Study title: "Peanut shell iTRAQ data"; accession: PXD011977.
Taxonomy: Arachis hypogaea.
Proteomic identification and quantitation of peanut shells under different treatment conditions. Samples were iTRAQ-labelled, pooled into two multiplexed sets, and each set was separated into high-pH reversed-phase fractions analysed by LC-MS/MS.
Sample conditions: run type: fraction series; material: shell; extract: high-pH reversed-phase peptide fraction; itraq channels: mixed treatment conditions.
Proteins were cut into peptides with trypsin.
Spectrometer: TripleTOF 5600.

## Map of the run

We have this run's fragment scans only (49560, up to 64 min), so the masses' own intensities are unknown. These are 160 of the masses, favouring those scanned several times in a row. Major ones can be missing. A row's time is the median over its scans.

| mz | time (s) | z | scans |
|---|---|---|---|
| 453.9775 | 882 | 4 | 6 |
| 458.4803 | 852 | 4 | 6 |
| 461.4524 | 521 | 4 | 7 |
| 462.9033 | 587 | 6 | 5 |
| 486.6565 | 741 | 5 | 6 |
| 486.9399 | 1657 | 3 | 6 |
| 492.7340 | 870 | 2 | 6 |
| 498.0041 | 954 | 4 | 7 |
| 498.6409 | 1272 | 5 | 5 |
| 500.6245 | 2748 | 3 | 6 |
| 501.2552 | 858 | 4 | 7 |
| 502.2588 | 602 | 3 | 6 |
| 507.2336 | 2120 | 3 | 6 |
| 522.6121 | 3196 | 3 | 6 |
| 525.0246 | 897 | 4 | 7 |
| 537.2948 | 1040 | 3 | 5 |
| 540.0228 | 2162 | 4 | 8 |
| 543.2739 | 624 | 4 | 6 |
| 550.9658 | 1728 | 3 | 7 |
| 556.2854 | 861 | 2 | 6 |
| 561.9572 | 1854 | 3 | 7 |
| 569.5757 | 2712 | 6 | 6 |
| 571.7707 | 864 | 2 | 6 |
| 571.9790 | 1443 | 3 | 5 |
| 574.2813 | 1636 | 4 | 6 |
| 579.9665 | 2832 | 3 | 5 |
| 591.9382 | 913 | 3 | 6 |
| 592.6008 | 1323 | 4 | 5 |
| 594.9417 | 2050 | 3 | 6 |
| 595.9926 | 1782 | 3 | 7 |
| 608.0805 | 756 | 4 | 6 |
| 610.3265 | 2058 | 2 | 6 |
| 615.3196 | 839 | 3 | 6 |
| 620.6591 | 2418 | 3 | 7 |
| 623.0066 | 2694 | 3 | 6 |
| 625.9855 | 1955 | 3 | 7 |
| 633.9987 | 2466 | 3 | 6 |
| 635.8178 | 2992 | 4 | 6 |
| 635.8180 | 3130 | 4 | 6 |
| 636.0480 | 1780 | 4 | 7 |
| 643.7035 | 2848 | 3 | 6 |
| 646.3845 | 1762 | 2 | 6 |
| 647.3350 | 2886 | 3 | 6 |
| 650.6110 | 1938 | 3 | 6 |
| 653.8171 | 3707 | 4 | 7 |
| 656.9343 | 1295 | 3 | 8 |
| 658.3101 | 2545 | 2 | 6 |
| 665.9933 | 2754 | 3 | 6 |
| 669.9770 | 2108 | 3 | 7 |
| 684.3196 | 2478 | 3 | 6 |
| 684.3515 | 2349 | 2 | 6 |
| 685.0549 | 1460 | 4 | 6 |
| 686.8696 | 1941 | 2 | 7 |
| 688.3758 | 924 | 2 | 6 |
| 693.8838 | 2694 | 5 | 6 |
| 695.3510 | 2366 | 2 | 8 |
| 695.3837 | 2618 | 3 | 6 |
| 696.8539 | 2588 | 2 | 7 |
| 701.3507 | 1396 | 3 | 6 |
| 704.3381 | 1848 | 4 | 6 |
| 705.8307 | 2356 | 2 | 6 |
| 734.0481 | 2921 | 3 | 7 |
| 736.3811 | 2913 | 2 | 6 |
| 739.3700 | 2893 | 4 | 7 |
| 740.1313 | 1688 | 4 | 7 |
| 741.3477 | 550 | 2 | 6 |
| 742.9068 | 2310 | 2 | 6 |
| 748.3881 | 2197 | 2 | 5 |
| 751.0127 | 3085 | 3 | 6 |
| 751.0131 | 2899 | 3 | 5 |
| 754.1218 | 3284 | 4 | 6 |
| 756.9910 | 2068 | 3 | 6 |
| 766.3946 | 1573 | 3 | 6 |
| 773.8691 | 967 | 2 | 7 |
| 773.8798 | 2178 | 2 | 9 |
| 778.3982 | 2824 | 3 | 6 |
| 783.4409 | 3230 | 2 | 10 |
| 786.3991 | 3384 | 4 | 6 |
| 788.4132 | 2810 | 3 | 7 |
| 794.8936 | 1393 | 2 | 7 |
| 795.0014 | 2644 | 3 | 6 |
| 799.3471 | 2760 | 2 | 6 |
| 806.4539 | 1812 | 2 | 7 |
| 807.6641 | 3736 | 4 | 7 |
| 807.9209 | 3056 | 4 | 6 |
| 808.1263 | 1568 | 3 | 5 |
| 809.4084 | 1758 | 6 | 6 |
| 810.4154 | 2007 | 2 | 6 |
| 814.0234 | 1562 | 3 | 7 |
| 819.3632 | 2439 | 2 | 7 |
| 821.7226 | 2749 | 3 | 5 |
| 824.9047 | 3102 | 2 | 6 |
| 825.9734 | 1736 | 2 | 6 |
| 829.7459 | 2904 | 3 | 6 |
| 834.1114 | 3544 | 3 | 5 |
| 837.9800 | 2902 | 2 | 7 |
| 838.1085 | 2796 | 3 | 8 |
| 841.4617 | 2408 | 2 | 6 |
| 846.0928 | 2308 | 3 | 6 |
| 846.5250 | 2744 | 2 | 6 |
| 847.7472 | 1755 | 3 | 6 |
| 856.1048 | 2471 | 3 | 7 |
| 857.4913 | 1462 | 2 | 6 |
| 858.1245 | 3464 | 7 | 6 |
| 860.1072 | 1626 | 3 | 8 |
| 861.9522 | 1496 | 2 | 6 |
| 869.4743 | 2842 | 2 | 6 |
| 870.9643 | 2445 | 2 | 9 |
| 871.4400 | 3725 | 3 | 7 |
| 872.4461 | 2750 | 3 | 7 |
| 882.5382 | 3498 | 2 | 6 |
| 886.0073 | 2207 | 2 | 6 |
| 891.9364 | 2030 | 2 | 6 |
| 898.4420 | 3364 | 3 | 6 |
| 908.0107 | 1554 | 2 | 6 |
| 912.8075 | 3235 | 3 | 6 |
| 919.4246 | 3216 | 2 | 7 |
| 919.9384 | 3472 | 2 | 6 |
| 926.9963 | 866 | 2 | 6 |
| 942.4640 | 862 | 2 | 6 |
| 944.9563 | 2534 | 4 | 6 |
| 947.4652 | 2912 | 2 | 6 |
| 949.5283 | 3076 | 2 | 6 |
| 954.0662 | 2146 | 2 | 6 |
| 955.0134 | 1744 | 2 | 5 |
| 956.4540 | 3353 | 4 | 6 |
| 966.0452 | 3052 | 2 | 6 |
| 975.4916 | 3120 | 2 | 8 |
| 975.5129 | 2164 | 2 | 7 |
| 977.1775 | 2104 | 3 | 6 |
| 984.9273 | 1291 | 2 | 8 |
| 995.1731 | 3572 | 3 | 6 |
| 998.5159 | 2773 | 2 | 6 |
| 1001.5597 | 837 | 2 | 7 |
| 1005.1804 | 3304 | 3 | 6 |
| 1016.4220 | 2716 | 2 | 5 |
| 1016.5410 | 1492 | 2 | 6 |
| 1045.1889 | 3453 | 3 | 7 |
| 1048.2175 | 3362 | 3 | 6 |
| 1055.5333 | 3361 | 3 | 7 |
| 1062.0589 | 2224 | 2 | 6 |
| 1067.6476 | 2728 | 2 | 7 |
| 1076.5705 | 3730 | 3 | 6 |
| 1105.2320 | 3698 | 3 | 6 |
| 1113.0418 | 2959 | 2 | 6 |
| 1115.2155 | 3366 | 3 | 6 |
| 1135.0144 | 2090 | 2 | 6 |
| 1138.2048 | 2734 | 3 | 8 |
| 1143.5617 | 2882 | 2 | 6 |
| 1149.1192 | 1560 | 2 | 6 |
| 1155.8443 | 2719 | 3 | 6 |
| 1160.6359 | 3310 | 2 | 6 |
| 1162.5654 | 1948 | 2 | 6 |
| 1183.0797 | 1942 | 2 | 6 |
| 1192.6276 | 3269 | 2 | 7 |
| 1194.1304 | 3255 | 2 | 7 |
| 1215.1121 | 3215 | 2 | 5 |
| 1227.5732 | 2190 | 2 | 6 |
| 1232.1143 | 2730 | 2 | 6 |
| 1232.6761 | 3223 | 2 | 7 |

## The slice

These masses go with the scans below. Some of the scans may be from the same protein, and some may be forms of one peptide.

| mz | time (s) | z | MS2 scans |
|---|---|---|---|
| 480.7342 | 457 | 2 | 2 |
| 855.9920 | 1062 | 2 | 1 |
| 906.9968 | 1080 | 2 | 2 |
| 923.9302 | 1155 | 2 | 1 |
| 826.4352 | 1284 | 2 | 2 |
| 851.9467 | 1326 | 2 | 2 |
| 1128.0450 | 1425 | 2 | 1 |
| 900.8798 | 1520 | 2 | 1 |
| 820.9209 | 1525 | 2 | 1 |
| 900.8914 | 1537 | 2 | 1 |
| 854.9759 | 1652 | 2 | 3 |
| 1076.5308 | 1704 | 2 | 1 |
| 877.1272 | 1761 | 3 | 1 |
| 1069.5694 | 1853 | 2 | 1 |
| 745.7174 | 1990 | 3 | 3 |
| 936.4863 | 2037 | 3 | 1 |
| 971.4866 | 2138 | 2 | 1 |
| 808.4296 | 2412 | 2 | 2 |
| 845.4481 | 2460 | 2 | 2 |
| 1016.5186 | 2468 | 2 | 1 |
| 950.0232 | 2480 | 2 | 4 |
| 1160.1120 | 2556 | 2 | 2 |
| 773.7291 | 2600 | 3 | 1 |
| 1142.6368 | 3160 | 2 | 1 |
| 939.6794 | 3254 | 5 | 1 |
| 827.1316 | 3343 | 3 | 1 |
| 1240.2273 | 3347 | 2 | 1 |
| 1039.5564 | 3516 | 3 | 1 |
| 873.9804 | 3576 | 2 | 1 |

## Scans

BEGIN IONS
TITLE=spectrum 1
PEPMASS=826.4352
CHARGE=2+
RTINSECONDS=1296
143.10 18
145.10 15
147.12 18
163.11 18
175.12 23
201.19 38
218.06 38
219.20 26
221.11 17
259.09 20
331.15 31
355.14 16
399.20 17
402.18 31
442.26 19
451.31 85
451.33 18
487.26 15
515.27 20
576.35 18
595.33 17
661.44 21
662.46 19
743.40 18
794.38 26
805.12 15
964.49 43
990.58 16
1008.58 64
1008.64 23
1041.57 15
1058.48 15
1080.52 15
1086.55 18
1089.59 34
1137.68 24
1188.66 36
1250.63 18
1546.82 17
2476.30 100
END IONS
Fragment ions: 218.06 (b2), 331.15 (b3), 402.18 (b4), 451.31 (y1), 487.26 (a5), 515.27 (b5), 661.44 (y3), 990.58 (y6-H2O), 1008.58 (y6), 1137.68 (y7)
Top hit: C(cam)GIAIEPSYPIK(itraq8) 0.99
Protein: Cysteine proteinase (Ahy_A06g030910, A0A445CXS3)

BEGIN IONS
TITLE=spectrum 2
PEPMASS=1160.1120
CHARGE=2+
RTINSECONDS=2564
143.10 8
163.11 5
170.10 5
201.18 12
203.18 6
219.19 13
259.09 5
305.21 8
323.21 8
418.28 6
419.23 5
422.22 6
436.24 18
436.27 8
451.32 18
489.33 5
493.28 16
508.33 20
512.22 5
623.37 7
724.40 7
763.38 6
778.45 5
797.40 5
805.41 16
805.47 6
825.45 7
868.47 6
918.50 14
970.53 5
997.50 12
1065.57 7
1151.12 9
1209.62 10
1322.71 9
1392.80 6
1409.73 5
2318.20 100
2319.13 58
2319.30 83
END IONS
Fragment ions: 436.24 (b1), 451.32 (y1), 493.28 (b2), 508.33 (y2), 623.37 (y3), 724.40 (y4), 805.41 (b6), 918.50 (b7), 997.50 (y6), 1065.57 (b8), 1151.12 (prec-H2O^2), 1209.62 (b10), 1322.71 (b11), 1409.73 (b12)
Top hit: (itraq8)-MGPSGALFGSLSWTDGK(itraq8) 0.99
Protein: Subtilisin-like protease SBT1.6 (Ahy_B03g067950, A0A445A862)

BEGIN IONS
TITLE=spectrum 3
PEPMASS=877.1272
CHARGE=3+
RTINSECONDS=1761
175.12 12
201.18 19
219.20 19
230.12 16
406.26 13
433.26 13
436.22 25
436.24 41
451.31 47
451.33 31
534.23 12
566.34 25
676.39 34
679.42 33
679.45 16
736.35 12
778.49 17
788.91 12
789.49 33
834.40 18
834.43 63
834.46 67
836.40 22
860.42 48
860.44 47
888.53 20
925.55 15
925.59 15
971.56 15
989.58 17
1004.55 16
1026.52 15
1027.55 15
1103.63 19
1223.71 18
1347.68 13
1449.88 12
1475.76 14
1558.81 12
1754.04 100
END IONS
Fragment ions: 406.26 (b1), 451.31 (y1), 566.34 (y2), 676.39 (b4), 679.42 (y3), 778.49 (y4), 789.49 (b5), 888.53 (b6), 925.55 (y5), 971.56 (b7-H2O), 989.58 (b7), 1347.68 (b11), 1475.76 (b12), 1558.81 (b13-H2O)
Top hit: (itraq8)-TVGNIVTGDDAQTQFVIDK(itraq8) 0.99
Protein: Importin subunit alpha (Ahy_B06g080925, A0A444YJK2)

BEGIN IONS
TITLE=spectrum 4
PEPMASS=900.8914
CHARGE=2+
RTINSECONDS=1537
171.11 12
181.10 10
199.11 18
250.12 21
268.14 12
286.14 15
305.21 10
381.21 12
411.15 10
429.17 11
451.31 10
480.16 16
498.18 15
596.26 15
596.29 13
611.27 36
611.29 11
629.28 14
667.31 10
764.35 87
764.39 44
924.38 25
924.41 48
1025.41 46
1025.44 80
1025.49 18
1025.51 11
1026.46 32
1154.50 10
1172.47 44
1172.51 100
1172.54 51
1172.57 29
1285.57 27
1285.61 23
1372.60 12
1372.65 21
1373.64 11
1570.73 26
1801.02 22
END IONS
Fragment ions: 171.11 (int(PT-CO)), 181.10 (int(PT-H2O)), 199.11 (int(PT)), 411.15 (b4-H2O), 429.17 (b4), 498.18 (b5-H2O), 596.26 (y5), 611.27 (b6-H2O), 629.28 (b6), 667.31 (y6), 764.39 (y7), 924.41 (y8), 1025.44 (y9), 1154.50 (y10-H2O), 1172.51 (y10), 1285.61 (y11), 1372.65 (y12), 1373.64 (y12 M+1), 1570.73 (y14)
Top hit: DDPTSLFTC(cam)PAGSNYR 0.99
Protein: Thaumatin-like protein (Ahy_A05g024607, A0A445D6U0)

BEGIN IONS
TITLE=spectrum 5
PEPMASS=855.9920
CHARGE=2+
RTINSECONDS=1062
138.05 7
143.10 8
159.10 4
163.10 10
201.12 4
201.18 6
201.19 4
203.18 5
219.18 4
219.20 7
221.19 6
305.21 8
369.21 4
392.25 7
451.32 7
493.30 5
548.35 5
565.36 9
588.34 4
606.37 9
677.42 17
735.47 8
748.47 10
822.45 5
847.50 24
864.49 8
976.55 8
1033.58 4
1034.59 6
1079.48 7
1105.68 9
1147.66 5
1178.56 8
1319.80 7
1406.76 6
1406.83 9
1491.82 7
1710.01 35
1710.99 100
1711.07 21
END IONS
Fragment ions: 305.21 (whole tag), 392.25 (b1), 451.32 (y1), 493.30 (b2), 548.35 (y2-NH3), 565.36 (y2), 588.34 (b3-H2O), 606.37 (b3), 677.42 (b4), 735.47 (y4), 748.47 (b5), 847.50 (b6), 864.49 (y5), 976.55 (b7), 1033.58 (b8), 1034.59 (y7), 1105.68 (y8), 1319.80 (y10)
Top hit: (itraq8)-STIAAVEGINK(itraq8) 0.99
Protein: Cysteine proteinase (Ahy_A06g030910, A0A445CXS3)

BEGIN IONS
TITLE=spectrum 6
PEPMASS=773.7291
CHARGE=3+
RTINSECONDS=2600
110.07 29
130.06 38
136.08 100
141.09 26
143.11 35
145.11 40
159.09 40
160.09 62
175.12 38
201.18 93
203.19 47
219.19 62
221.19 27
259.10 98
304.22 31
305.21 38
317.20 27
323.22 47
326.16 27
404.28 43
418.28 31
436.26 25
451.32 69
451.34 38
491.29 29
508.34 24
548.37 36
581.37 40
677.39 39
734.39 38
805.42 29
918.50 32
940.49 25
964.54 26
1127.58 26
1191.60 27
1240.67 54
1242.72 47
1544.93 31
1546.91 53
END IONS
Same neutral mass as scan 2, in a different charge state. Recurring here: scan 2's b6, b7, y1 and y2.
Fragment ions: 159.09 (immonium W), 305.21 (whole tag), 436.26 (b1), 451.32 (y1), 508.34 (y2), 677.39 (b4), 734.39 (b5), 805.42 (b6), 918.50 (b7), 1191.60 (b10-H2O)
Top hit: (itraq8)-MGPSGALFGSLSWTDGK(itraq8) 0.90
Protein: Subtilisin-like protease SBT1.6 (Ahy_B03g067950, A0A445A862)

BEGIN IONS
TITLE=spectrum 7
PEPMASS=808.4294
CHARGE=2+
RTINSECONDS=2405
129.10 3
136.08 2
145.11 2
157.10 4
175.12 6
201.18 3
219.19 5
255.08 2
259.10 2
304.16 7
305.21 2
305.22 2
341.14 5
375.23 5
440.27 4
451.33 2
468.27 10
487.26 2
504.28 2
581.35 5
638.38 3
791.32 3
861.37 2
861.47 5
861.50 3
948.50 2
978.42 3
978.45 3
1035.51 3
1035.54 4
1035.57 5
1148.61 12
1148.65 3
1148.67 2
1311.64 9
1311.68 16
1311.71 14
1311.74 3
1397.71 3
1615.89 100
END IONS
Fragment ions: 136.08 (immonium Y), 175.12 (y1), 305.21 (whole tag), 375.23 (y3), 440.27 (a1), 468.27 (b1), 487.26 (y4-NH3), 504.28 (y4), 581.35 (b2), 861.50 (y7), 948.50 (y8), 1035.54 (y9), 1148.61 (y10), 1615.89 (prec)
Top hit: (itraq8)-YLSSPLFESIR 0.99
Protein: Tryptophan synthase beta chain-like PALP domain-containing protein (Ahy_A09g044331, A0A445BJV5)

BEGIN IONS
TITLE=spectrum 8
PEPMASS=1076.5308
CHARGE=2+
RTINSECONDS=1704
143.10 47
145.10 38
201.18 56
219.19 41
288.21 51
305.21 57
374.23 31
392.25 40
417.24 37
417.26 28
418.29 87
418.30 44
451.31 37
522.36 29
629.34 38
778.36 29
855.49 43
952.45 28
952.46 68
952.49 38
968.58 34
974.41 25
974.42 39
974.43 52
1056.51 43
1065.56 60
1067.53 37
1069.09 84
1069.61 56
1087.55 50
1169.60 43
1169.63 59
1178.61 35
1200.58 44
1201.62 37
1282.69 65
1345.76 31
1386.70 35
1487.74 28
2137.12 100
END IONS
Fragment ions: 288.21 (y2), 305.21 (whole tag), 417.24 (y3), 418.29 (b1), 629.34 (y5), 952.46 (b6), 974.43 (y8), 1065.56 (b7), 1067.53 (prec-H2O^2), 1087.55 (y9), 1178.61 (b8), 1200.58 (y10), 1345.76 (b10-H2O), 1386.70 (y12), 1487.74 (y13)
Top hit: (itraq8)-ISC(cam)TADIIGQC(cam)PN(deam)ELR 0.98
Protein: Thaumatin-like protein (Ahy_A05g024607, A0A445D6U0)

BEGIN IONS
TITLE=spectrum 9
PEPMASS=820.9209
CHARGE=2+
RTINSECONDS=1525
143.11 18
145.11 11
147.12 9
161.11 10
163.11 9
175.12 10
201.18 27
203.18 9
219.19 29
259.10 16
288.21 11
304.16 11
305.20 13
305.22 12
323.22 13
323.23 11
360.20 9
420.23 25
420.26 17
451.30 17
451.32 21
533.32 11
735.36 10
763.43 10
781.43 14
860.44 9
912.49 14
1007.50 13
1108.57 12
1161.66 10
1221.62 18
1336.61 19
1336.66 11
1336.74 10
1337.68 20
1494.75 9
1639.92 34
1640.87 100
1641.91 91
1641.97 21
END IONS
Fragment ions: 420.23 (b1), 451.32 (y1), 533.32 (b2), 763.43 (b4-H2O), 781.43 (b4), 860.44 (y4), 912.49 (b5), 1007.50 (y5), 1108.57 (y6), 1221.62 (y7), 1640.87 (prec)
Top hit: (itraq8)-DLTFMYDK(itraq8) 0.99
Protein: Prephenate/arogenate dehydrogenase domain-containing protein (Ahy_B07g088092, A0A444YDR3)

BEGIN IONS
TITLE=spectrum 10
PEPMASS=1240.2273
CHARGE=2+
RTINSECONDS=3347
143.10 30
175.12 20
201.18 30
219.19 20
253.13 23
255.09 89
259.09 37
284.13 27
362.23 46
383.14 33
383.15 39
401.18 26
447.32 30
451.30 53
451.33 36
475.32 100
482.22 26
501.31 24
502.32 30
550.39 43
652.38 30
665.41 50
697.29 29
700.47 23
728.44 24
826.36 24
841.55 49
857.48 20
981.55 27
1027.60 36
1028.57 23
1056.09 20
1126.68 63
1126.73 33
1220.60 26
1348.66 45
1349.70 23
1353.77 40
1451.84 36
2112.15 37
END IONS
Fragment ions: 362.23 (b1), 447.32 (a2), 451.33 (y1), 475.32 (b2), 550.39 (y2), 652.38 (int(PGVLWV)), 665.41 (y3), 700.47 (a5), 728.44 (b5), 841.55 (b6), 1027.60 (b7), 1028.57 (y6), 1126.68 (b8), 1353.77 (y9), 1451.84 (b11)
Top hit: (itraq8)-GLPGVLWVLPDSYIDVK(itraq8) 0.98
Protein: MORF/ORRM1/DAG-like MORF domain-containing protein (Ahy_B10g100889, A0A444WXV8)

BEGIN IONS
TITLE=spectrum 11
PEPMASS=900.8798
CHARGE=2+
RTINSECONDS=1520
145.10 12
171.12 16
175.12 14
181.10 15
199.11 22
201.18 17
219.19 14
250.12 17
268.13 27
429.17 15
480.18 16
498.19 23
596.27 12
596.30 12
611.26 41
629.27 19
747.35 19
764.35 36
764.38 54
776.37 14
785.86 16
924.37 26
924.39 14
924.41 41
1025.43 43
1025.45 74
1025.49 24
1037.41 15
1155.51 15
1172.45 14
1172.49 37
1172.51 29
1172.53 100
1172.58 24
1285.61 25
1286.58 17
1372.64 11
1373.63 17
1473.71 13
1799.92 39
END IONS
The same precursor as scan 4 and at about the same time. Shared peaks include that scan's b6, y5, y7, y8, y9, y10, y11 and y12.
Fragment ions: 171.12 (int(PT-CO)), 175.12 (y1), 181.10 (int(PT-H2O)), 199.11 (int(PT)), 429.17 (b4), 498.19 (b5-H2O), 596.27 (y5), 611.26 (b6-H2O), 629.27 (b6), 747.35 (y7-NH3), 764.38 (y7), 776.37 (b7), 785.86 (y14^2), 924.39 (y8), 1025.45 (y9), 1037.41 (b9), 1155.51 (y10-NH3), 1172.51 (y10), 1285.61 (y11), 1372.64 (y12), 1373.63 (y12 M+1), 1473.71 (y13)
Top hit: DDPTSLFTC(cam)PAGSNYR 0.99
Protein: Thaumatin-like protein (Ahy_A05g024607, A0A445D6U0)

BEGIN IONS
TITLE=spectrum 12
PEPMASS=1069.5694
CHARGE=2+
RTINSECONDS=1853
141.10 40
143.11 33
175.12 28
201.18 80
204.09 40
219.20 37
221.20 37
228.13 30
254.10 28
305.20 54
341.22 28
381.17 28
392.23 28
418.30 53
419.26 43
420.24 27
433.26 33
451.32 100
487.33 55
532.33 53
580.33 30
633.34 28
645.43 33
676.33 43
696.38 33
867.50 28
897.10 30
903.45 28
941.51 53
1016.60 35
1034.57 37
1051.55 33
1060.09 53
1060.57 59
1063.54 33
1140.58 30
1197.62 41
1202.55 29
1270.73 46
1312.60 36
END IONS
Fragment ions: 305.20 (whole tag), 419.26 (b1), 451.32 (y1), 532.33 (b2), 867.50 (y5), 941.51 (b5), 1051.55 (b7-H2O), 1060.57 (prec-H2O^2), 1140.58 (y8), 1197.62 (y9), 1312.60 (y10)
Top hit: (itraq8)-NLFFDGADSELSSK(itraq8) 0.99
Protein: CYTH domain-containing protein (Ahy_B01g055289, A0A445AVR9)

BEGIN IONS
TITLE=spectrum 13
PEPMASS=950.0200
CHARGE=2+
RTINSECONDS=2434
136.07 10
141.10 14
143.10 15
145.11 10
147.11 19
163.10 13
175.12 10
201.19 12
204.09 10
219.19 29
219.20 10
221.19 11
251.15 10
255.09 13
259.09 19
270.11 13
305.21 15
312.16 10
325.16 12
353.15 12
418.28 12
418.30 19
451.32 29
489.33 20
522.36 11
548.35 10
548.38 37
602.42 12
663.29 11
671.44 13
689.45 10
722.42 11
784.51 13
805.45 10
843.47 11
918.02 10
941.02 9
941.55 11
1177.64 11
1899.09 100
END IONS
Fragment ions: 305.21 (whole tag), 418.30 (b1), 451.32 (y1), 489.33 (b2), 522.36 (y2), 602.42 (b3), 671.44 (b4-H2O), 689.45 (b4), 722.42 (y4), 941.02 (prec-H2O^2), 941.55 (prec-NH3^2), 1177.64 (b8)
Top hit: (itraq8)-IALSMIEDAEAK(itraq8) 0.99
Protein: Tryptophan synthase beta chain-like PALP domain-containing protein (Ahy_A09g044331, A0A445BJV5)

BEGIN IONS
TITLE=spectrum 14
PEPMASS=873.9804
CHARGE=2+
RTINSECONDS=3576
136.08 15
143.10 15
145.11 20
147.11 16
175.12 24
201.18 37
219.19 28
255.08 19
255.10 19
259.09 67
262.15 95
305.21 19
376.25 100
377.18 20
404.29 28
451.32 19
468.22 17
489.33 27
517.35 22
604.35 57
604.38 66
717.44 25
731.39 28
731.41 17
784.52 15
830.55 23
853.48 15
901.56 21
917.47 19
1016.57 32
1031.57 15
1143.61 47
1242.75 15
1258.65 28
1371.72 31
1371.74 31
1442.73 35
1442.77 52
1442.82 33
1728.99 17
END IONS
Fragment ions: 175.12 (y1), 262.15 (y2), 305.21 (whole tag), 376.25 (b1), 377.18 (y3), 489.33 (b2), 604.35 (b3), 717.44 (b4), 731.41 (y6), 830.55 (b5), 901.56 (b6), 917.47 (y8), 1016.57 (b7), 1143.61 (y10), 1242.75 (b9), 1258.65 (y11), 1371.74 (y12)
Top hit: (itraq8)-ALDILADILQN(deam)SR 0.98
Protein: mitochondrial processing peptidase (Ahy_A07g036377, A0A445CG04)

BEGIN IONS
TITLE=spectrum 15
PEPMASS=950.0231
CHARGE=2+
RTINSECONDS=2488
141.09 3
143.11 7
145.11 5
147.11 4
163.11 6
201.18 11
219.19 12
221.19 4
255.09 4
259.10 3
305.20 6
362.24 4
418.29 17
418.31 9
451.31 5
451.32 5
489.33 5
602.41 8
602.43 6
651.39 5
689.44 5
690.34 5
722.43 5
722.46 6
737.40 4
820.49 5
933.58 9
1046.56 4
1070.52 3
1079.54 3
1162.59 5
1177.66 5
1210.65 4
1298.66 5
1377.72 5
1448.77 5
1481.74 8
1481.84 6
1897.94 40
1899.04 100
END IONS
The same precursor as scan 13. Recurring here: that scan's b2, b4, b8, y1 and y4.
Fragment ions: 418.29 (b1), 451.32 (y1), 489.33 (b2), 602.41 (b3), 651.39 (y3), 689.44 (b4), 722.43 (y4), 820.49 (b5), 933.58 (b6), 1177.66 (b8), 1210.65 (y8), 1377.72 (b10), 1448.77 (b11), 1481.74 (y11), 1899.04 (prec)
Top hit: (itraq8)-IALSMIEDAEAK(itraq8) 0.99
Protein: Tryptophan synthase beta chain-like PALP domain-containing protein (Ahy_A09g044331, A0A445BJV5)

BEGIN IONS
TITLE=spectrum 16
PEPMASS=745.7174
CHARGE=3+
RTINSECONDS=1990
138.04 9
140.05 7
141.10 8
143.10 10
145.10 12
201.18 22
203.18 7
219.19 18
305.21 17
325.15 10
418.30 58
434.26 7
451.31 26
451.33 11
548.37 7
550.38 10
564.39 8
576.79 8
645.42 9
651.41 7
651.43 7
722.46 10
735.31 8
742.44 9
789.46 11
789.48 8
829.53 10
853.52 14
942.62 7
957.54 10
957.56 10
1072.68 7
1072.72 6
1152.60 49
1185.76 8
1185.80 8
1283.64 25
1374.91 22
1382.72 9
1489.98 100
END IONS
Fragment ions: no ion series assigned
Top hit: no confident match

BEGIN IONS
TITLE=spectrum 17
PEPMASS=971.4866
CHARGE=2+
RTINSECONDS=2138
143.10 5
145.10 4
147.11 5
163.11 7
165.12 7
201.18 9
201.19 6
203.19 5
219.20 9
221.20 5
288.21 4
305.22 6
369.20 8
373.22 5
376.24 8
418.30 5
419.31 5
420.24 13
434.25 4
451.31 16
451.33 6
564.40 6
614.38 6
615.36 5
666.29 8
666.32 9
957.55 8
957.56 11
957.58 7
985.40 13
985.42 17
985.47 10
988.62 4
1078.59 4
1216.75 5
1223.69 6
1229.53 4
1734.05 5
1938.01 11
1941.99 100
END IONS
Fragment ions: 420.24 (b1), 451.31 (y1), 614.38 (y2), 666.32 (b3), 957.56 (y5), 985.42 (b6), 1229.53 (b8), 1941.99 (prec)
Top hit: (itraq8)-DMDFGDPFVYK(itraq8) 0.99
Protein: NADH:ubiquinone reductase (non-electrogenic) (Ahy_B07g086932, A0A444YB00)

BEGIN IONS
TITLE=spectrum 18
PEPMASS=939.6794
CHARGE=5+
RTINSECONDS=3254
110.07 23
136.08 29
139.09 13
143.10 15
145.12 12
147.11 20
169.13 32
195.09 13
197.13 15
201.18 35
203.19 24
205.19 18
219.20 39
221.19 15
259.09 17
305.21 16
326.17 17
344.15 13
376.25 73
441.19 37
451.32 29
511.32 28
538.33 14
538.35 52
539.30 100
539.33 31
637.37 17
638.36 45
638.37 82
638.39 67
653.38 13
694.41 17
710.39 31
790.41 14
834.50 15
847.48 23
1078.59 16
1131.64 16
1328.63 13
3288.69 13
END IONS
Fragment ions: 110.07 (immonium H), 136.08 (immonium Y), 169.13 (int(VP-CO)), 195.09 (int(HG)), 197.13 (int(VP)), 259.09 (int(EE)), 326.17 (int(PVE)), 376.25 (b1), 441.19 (int(PVED)), 451.32 (y1), 511.32 (a2), 538.35 (y2), 539.30 (b2), 638.37 (b3), 653.38 (y3), 710.39 (y4), 834.50 (b5), 847.48 (y5), 1078.59 (b7), 3288.69 (y23)
Top hit: (itraq8)-AYVPVEDVLDGEEVDRWVEILDEDK(itraq8)NPIHGN(deam)SK(itraq8) isolated at M+1 0.90
Protein: Phospholipase D (plda2, Q2HWT8)

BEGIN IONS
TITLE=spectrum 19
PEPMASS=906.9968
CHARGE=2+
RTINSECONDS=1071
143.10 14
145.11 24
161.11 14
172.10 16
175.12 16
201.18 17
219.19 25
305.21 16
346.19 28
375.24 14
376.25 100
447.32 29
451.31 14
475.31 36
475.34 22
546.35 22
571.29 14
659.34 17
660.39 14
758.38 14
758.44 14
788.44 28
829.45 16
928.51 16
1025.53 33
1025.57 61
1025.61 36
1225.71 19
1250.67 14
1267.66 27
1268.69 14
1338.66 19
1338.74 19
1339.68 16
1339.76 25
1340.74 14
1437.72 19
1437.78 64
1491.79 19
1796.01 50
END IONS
Fragment ions: 175.12 (y1), 305.21 (whole tag), 346.19 (y4), 376.25 (b1), 447.32 (a2), 475.31 (b2), 546.35 (b3), 571.29 (y6-NH3), 659.34 (y7), 660.39 (b4), 758.44 (y8), 788.44 (b5), 829.45 (y9), 928.51 (y10), 1025.57 (y11), 1225.71 (b10), 1250.67 (y13-NH3), 1267.66 (y13), 1268.69 (y13 M+1), 1338.74 (y14), 1339.76 (y14 M+1), 1437.78 (y15)
Top hit: (itraq8)-AVANQPVAVAIEGGGR 0.99
Protein: Cysteine proteinase (Ahy_A06g030910, A0A445CXS3)

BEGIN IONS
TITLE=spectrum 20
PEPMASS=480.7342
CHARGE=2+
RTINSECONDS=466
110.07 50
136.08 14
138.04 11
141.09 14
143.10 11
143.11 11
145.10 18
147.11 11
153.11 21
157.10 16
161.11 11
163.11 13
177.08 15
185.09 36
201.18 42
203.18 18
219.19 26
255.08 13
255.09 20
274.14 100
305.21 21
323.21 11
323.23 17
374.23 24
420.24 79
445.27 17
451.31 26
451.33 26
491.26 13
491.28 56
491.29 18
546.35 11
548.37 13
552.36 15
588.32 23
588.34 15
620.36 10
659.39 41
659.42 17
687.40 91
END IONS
Fragment ions: no ion series assigned
Top hit: unidentified

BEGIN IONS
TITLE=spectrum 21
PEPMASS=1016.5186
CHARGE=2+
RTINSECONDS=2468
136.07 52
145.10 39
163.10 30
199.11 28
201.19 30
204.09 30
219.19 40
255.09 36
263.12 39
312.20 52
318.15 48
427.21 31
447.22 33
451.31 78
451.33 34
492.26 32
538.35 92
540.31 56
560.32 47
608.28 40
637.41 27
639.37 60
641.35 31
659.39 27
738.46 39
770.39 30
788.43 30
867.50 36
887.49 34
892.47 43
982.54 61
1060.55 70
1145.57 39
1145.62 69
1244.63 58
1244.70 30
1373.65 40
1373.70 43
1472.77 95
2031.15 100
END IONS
Fragment ions: 136.07 (immonium Y), 199.11 (int(TP)), 447.22 (b4), 451.31 (y1), 538.35 (y2), 560.32 (b5), 637.41 (y3), 639.37 (int(PTLVEV)), 641.35 (b6-H2O), 659.39 (b6), 738.46 (y4), 770.39 (b7-H2O), 788.43 (b7), 867.50 (y5), 887.49 (b8), 892.47 (y13^2), 982.54 (y6), 1145.62 (y7), 1244.70 (y8), 1373.70 (y9), 1472.77 (y10)
Top hit: FTPTLVEVYDETVSK(itraq8) 0.99
Protein: protein-disulfide reductase (Ahy_A03g011098, A0A445DPK4)

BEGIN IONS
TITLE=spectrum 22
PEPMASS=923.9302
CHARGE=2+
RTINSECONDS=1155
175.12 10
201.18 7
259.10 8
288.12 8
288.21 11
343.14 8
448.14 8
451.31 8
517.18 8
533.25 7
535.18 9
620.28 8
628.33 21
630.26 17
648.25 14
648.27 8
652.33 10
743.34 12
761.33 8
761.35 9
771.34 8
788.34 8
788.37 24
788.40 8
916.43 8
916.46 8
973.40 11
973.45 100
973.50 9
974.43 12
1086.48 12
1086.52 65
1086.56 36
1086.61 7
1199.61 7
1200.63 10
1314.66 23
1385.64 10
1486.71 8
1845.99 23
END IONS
Fragment ions: 175.12 (y1), 288.21 (y2), 343.14 (b3-H2O), 533.25 (b5), 620.28 (a6), 628.33 (y5), 630.26 (b6-H2O), 648.27 (b6), 743.34 (b7-H2O), 761.35 (b7), 771.34 (y6-NH3), 788.37 (y6), 916.43 (y7), 973.45 (y8), 1086.52 (y9), 1199.61 (y10), 1200.63 (y10 M+1), 1314.66 (y11), 1385.64 (y12), 1486.71 (y13)
Top hit: ISC(cam)TADIIGQC(cam)PNELR 0.99
Protein: Thaumatin-like protein (Ahy_A05g024607, A0A445D6U0)

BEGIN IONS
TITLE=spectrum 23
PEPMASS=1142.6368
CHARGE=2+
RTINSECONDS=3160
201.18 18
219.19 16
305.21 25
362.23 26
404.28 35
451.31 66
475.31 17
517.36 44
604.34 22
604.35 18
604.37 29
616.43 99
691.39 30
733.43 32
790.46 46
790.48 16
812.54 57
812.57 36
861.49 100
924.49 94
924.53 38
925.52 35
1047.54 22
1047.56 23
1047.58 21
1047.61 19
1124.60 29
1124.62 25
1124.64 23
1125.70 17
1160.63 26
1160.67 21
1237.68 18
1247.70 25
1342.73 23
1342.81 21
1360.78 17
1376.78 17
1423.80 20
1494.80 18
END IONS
Fragment ions: 305.21 (whole tag), 362.23 (b1), 451.31 (y1), 475.31 (b2), 604.37 (b3), 691.39 (b4), 790.46 (b5), 861.49 (b6), 924.49 (y5), 1047.58 (b7), 1124.62 (y7), 1160.67 (b8), 1237.68 (y8), 1247.70 (b9), 1342.73 (b10-H2O), 1360.78 (b10), 1423.80 (y9), 1494.80 (y10)
Top hit: (itraq8)-GLESVAWLSLPFNDK(itraq8) 0.99
Protein: protein-disulfide reductase (Ahy_A03g011098, A0A445DPK4)

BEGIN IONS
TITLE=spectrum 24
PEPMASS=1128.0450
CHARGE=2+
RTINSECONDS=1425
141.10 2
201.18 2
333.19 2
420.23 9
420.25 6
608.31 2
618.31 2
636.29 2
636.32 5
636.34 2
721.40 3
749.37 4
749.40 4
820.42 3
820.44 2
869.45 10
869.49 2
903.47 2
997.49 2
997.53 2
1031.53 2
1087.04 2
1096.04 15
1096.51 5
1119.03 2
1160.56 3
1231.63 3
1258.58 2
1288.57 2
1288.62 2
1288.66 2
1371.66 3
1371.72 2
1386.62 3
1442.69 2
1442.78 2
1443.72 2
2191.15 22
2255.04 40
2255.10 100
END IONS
Fragment ions: 333.19 (y3), 420.23 (b1), 608.31 (a3), 618.31 (b3-H2O), 636.29 (y11-NH3^2), 636.32 (b3), 721.40 (a4), 749.40 (b4), 820.44 (b5), 869.45 (y7), 903.47 (b6-CH4SO), 997.49 (y8), 1031.53 (b8-CH4SO), 1096.04 (prec-CH4SO^2), 1119.03 (prec-H2O^2), 1160.56 (y9), 1231.63 (y10), 1258.58 (b9), 1288.62 (y11), 1371.66 (y12-CH4SO), 1386.62 (b10), 1442.69 (y13-CH4SO), 2255.10 (prec)
Top hit: (itraq8)-DSEIAM(ox)GAYQPYYLSAR 0.99
Protein: Phospholipase D (plda2, Q2HWT8)

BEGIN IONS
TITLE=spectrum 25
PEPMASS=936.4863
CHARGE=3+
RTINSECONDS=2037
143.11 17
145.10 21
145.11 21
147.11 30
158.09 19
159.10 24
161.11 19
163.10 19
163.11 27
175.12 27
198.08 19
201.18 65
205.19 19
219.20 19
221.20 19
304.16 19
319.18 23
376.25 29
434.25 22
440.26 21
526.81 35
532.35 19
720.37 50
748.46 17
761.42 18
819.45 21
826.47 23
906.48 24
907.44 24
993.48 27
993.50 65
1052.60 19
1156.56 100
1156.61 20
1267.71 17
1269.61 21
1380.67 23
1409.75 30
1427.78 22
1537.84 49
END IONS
Fragment ions: 158.09 (y1-NH3), 175.12 (y1), 376.25 (b1), 434.25 (y4), 526.81 (b4^2), 720.37 (y7), 761.42 (b8-NH3^2), 819.45 (y8), 826.47 (b9^2), 906.48 (y9), 993.50 (y10), 1052.60 (b4), 1156.56 (y11), 1269.61 (y12), 1380.67 (y13-NH3)
Top hit: (itraq8)-AK(itraq8)EDMLNQLYSSVSAQSTAR 0.99
Protein: dynamin GTPase (Ahy_A08g040720, A0A445C0J8)

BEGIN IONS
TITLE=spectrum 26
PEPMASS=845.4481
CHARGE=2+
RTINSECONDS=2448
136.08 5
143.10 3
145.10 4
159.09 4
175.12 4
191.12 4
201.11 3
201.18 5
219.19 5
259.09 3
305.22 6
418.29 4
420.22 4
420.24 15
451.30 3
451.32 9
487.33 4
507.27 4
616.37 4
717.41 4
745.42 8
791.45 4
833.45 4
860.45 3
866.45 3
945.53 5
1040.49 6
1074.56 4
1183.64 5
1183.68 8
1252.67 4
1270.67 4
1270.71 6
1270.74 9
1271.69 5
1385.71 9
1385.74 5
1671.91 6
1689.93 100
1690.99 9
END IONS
Fragment ions: 175.12 (y1), 305.22 (whole tag), 420.24 (b1), 507.27 (b2), 616.37 (y6), 717.41 (b4), 745.42 (y7), 860.45 (y8), 945.53 (b6), 1074.56 (b7), 1183.68 (y11), 1252.67 (y12-H2O), 1270.71 (y12), 1271.69 (y12 M+1), 1689.93 (prec)
Top hit: (itraq8)-DSPLLDEISGIAR 0.99
Protein: CYTH domain-containing protein (Ahy_A05g022138, A0A445CZS7)

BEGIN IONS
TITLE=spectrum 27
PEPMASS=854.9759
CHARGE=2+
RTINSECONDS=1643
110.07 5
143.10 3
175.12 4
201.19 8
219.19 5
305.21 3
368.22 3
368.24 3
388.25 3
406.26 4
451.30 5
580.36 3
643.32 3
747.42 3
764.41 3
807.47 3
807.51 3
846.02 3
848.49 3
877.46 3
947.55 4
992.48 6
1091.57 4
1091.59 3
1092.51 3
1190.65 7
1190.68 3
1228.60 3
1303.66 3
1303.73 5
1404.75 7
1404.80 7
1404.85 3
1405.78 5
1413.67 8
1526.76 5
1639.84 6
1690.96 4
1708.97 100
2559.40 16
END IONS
Fragment ions: 175.12 (y1), 368.22 (y3-NH3), 406.26 (b1), 747.42 (y7), 846.02 (prec-H2O^2), 947.55 (y9), 1190.65 (y12), 1303.73 (y13)
Top hit: (itraq8)-TLSGVSLYAGAPLR 0.90
Protein: Subtilisin-like protease SBT1.6 (Ahy_B03g067950, A0A445A862)

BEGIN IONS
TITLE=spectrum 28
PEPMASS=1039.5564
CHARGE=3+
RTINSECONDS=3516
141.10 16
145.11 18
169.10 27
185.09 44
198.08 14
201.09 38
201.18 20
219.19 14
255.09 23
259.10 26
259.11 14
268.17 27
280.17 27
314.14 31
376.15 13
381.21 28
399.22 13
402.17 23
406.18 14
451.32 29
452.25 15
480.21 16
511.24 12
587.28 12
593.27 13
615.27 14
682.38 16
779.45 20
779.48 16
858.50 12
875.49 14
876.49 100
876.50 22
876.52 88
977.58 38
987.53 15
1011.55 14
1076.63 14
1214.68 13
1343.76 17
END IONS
Fragment ions: 185.09 (b2), 268.17 (int(PAV)), 314.14 (b3), 381.21 (y5-H2O^2), 399.22 (int(PSIT)), 451.32 (y1), 480.21 (b5-H2O), 593.27 (b6-H2O), 779.45 (y5), 858.50 (y6-H2O), 876.50 (y6), 977.58 (y7), 1076.63 (y8), 1343.76 (y11)
Top hit: (ac)-AAEPSITAIQFENLVFPAVVTPPGSSK(itraq8) 0.90
Protein: Chalcone-flavonone isomerase family protein (Ahy_B09g099541, A0A444XU76)

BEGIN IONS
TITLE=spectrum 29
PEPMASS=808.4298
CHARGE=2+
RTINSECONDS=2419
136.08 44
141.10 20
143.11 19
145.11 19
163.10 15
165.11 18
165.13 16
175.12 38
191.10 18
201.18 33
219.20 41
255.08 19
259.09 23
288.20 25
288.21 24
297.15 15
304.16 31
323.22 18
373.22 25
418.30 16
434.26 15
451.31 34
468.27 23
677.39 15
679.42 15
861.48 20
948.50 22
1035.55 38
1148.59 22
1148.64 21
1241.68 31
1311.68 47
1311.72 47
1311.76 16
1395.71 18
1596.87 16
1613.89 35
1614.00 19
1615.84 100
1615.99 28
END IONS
Same precursor as scan 7 and at about the same time. Shared peaks include that scan's b1, y1, y7, y8 and y9.
Fragment ions: 136.08 (immonium Y), 175.12 (y1), 288.20 (y2), 468.27 (b1), 861.48 (y7), 948.50 (y8), 1035.55 (y9), 1148.64 (y10), 1241.68 (b8)
Top hit: (itraq8)-YLSSPLFESIR 0.99
Protein: Tryptophan synthase beta chain-like PALP domain-containing protein (Ahy_A09g044331, A0A445BJV5)

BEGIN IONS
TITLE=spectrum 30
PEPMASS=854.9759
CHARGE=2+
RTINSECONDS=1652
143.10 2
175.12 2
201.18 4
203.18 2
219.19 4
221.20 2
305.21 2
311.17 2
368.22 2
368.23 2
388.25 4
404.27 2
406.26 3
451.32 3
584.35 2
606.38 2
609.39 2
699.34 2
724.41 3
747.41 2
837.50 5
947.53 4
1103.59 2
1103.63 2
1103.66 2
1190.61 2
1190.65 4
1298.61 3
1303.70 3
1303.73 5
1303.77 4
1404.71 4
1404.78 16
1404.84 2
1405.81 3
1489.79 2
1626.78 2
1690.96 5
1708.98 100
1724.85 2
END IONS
The same precursor as scan 27 and at about the same time. Shared peaks include scan 27's y1, y7, y9, y12 and y13.
Fragment ions: 175.12 (y1), 305.21 (whole tag), 368.23 (y3-NH3), 584.35 (y6), 606.38 (b3), 747.41 (y7), 947.53 (y9), 1103.63 (y11), 1190.65 (y12), 1303.73 (y13), 1708.98 (prec)
Top hit: (itraq8)-TLSGVSLYAGAPLR 0.90
Protein: Subtilisin-like protease SBT1.6 (Ahy_B03g067950, A0A445A862)

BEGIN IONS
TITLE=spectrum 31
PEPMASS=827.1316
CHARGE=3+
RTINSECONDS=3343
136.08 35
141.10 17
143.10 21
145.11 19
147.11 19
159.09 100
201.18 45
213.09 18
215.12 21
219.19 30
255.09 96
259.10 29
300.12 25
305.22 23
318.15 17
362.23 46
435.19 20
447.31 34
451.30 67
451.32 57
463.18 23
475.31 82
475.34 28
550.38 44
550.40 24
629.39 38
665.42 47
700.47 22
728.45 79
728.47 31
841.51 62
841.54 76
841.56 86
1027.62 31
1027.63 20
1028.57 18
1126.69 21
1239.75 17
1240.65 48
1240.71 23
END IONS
Same neutral mass as scan 10, in a different charge state and at about the same time. The peaks in common include scan 10's b2, b5, b6, b8, y1, y2, y3 and y6.
Fragment ions: 136.08 (immonium Y), 159.09 (immonium W), 213.09 (int(PD)), 362.23 (b1), 447.31 (a2), 451.32 (y1), 463.18 (int(PDSY)), 475.31 (b2), 550.38 (y2), 629.39 (b4), 665.42 (y3), 700.47 (a5), 728.45 (b5), 841.54 (b6), 1027.63 (b7), 1028.57 (y6), 1126.69 (b8), 1239.75 (b9), 1240.65 (y8)
Top hit: (itraq8)-GLPGVLWVLPDSYIDVK(itraq8) 0.99
Protein: MORF/ORRM1/DAG-like MORF domain-containing protein (Ahy_B10g100889, A0A444WXV8)

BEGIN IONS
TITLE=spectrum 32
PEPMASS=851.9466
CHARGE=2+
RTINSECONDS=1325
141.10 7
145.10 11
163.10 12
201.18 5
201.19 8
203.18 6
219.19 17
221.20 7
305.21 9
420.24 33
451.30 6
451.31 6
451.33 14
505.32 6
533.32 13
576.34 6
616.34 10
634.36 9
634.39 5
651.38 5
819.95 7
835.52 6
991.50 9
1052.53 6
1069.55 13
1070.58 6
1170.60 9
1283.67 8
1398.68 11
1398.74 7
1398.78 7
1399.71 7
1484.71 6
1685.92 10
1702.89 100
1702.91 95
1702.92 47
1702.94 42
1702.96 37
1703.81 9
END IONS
Fragment ions: 305.21 (whole tag), 420.24 (b1), 451.31 (y1), 505.32 (a2), 533.32 (b2), 616.34 (b3-H2O), 634.36 (b3), 991.50 (b6), 1052.53 (y6-NH3), 1069.55 (y6), 1170.60 (y7), 1283.67 (y8), 1702.91 (prec)
Top hit: (itraq8)-DITPEMFNK(itraq8) 0.99
Protein: MSP domain-containing protein (Ahy_B02g061606, A0A445ALD8)

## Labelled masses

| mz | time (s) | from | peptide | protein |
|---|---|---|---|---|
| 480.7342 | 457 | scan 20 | unknown | - |
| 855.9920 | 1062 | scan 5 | (itraq8)-STIAAVEGINK(itraq8) | Cysteine proteinase (A0A445CXS3) |
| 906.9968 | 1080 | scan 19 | (itraq8)-AVANQPVAVAIEGGGR | Cysteine proteinase (A0A445CXS3) |
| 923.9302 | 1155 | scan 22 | ISC(cam)TADIIGQC(cam)PNELR | Thaumatin-like protein (A0A445D6U0) |
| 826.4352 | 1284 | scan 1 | C(cam)GIAIEPSYPIK(itraq8) | Cysteine proteinase (A0A445CXS3) |
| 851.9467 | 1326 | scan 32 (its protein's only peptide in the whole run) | (itraq8)-DITPEMFNK(itraq8) | MSP domain-containing protein (A0A445ALD8) (rests on one peptide) |
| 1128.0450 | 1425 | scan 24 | (itraq8)-DSEIAM(ox)GAYQPYYLSAR | plda2 |
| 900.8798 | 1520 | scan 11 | DDPTSLFTC(cam)PAGSNYR | Thaumatin-like protein (A0A445D6U0) |
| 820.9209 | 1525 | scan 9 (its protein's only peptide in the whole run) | (itraq8)-DLTFMYDK(itraq8) | Prephenate/arogenate dehydrogenase domain-containing protein (A0A444YDR3) (rests on one peptide) |
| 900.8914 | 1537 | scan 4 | DDPTSLFTC(cam)PAGSNYR | Thaumatin-like protein (A0A445D6U0) |
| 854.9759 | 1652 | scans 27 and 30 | (itraq8)-TLSGVSLYAGAPLR | Subtilisin-like protease SBT1.6 (A0A445A862) |
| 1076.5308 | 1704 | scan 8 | (itraq8)-ISC(cam)TADIIGQC(cam)PN(deam)ELR | Thaumatin-like protein (A0A445D6U0) |
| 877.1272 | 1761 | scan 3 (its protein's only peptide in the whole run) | (itraq8)-TVGNIVTGDDAQTQFVIDK(itraq8) | Importin subunit alpha (A0A444YJK2) (rests on one peptide) |
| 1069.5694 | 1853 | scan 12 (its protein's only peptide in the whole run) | (itraq8)-NLFFDGADSELSSK(itraq8) | CYTH domain-containing protein (A0A445AVR9) (rests on one peptide) |
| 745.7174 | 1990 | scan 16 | unknown | - |
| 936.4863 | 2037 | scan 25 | (itraq8)-AK(itraq8)EDMLNQLYSSVSAQSTAR | dynamin GTPase (A0A445C0J8) |
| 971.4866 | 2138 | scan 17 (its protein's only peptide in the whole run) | (itraq8)-DMDFGDPFVYK(itraq8) | NADH:ubiquinone reductase (non-electrogenic) (A0A444YB00) (rests on one peptide) |
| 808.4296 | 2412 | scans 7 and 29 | (itraq8)-YLSSPLFESIR | Tryptophan synthase beta chain-like PALP domain-containing protein (A0A445BJV5) |
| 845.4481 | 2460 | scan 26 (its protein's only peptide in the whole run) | (itraq8)-DSPLLDEISGIAR | CYTH domain-containing protein (A0A445CZS7) (rests on one peptide) |
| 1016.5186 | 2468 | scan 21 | FTPTLVEVYDETVSK(itraq8) | protein-disulfide reductase (A0A445DPK4) |
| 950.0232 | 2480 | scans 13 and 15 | (itraq8)-IALSMIEDAEAK(itraq8) | Tryptophan synthase beta chain-like PALP domain-containing protein (A0A445BJV5) |
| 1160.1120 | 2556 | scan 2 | (itraq8)-MGPSGALFGSLSWTDGK(itraq8) | Subtilisin-like protease SBT1.6 (A0A445A862) |
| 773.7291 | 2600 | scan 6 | (itraq8)-MGPSGALFGSLSWTDGK(itraq8) | Subtilisin-like protease SBT1.6 (A0A445A862) |
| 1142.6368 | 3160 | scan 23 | (itraq8)-GLESVAWLSLPFNDK(itraq8) | protein-disulfide reductase (A0A445DPK4) |
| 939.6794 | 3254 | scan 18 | (itraq8)-AYVPVEDVLDGEEVDRWVEILDEDK(itraq8)NPIHGN(deam)SK(itraq8) isolated at M+1 | plda2 |
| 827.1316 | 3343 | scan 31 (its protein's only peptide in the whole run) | (itraq8)-GLPGVLWVLPDSYIDVK(itraq8) | MORF/ORRM1/DAG-like MORF domain-containing protein (A0A444WXV8) (rests on one peptide) |
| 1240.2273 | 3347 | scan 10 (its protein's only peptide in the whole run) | (itraq8)-GLPGVLWVLPDSYIDVK(itraq8) | MORF/ORRM1/DAG-like MORF domain-containing protein (A0A444WXV8) (rests on one peptide) |
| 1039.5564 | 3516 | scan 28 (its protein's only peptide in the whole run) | (ac)-AAEPSITAIQFENLVFPAVVTPPGSSK(itraq8) | Chalcone-flavonone isomerase family protein (A0A444XU76) (rests on one peptide) |
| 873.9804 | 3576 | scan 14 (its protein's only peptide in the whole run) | (itraq8)-ALDILADILQN(deam)SR | mitochondrial processing peptidase (A0A445CG04) (rests on one peptide) |

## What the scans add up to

- Scans 1, 5 and 19: 3 peptides of Cysteine proteinase (Ahy_A06g030910, A0A445CXS3). These scans cover residues 167-177, 264-279 and 345-356 of its 465 residues.
- Scans 2, 6, 27 and 30: 2 peptides of Subtilisin-like protease SBT1.6 (Ahy_B03g067950, A0A445A862). These scans cover residues 365-378 and 748-764 of its 779 residues.
- Scans 4, 8, 11 and 22: 2 peptides of Thaumatin-like protein (Ahy_A05g024607, A0A445D6U0). These scans cover residues 143-158 and 206-221 of its 243 residues.
- Scans 7, 13, 15 and 29: 2 peptides of Tryptophan synthase beta chain-like PALP domain-containing protein (Ahy_A09g044331, A0A445BJV5). These scans cover residues 64-75 and 428-438 of its 447 residues.
- Scans 18 and 24: 2 peptides of Phospholipase D (plda2, Q2HWT8). These scans cover residues 107-139 and 686-702 of its 807 residues.
- Scans 21 and 23: 2 peptides of protein-disulfide reductase (Ahy_A03g011098, A0A445DPK4). These scans cover residues 55-69 and 250-264 of its 556 residues.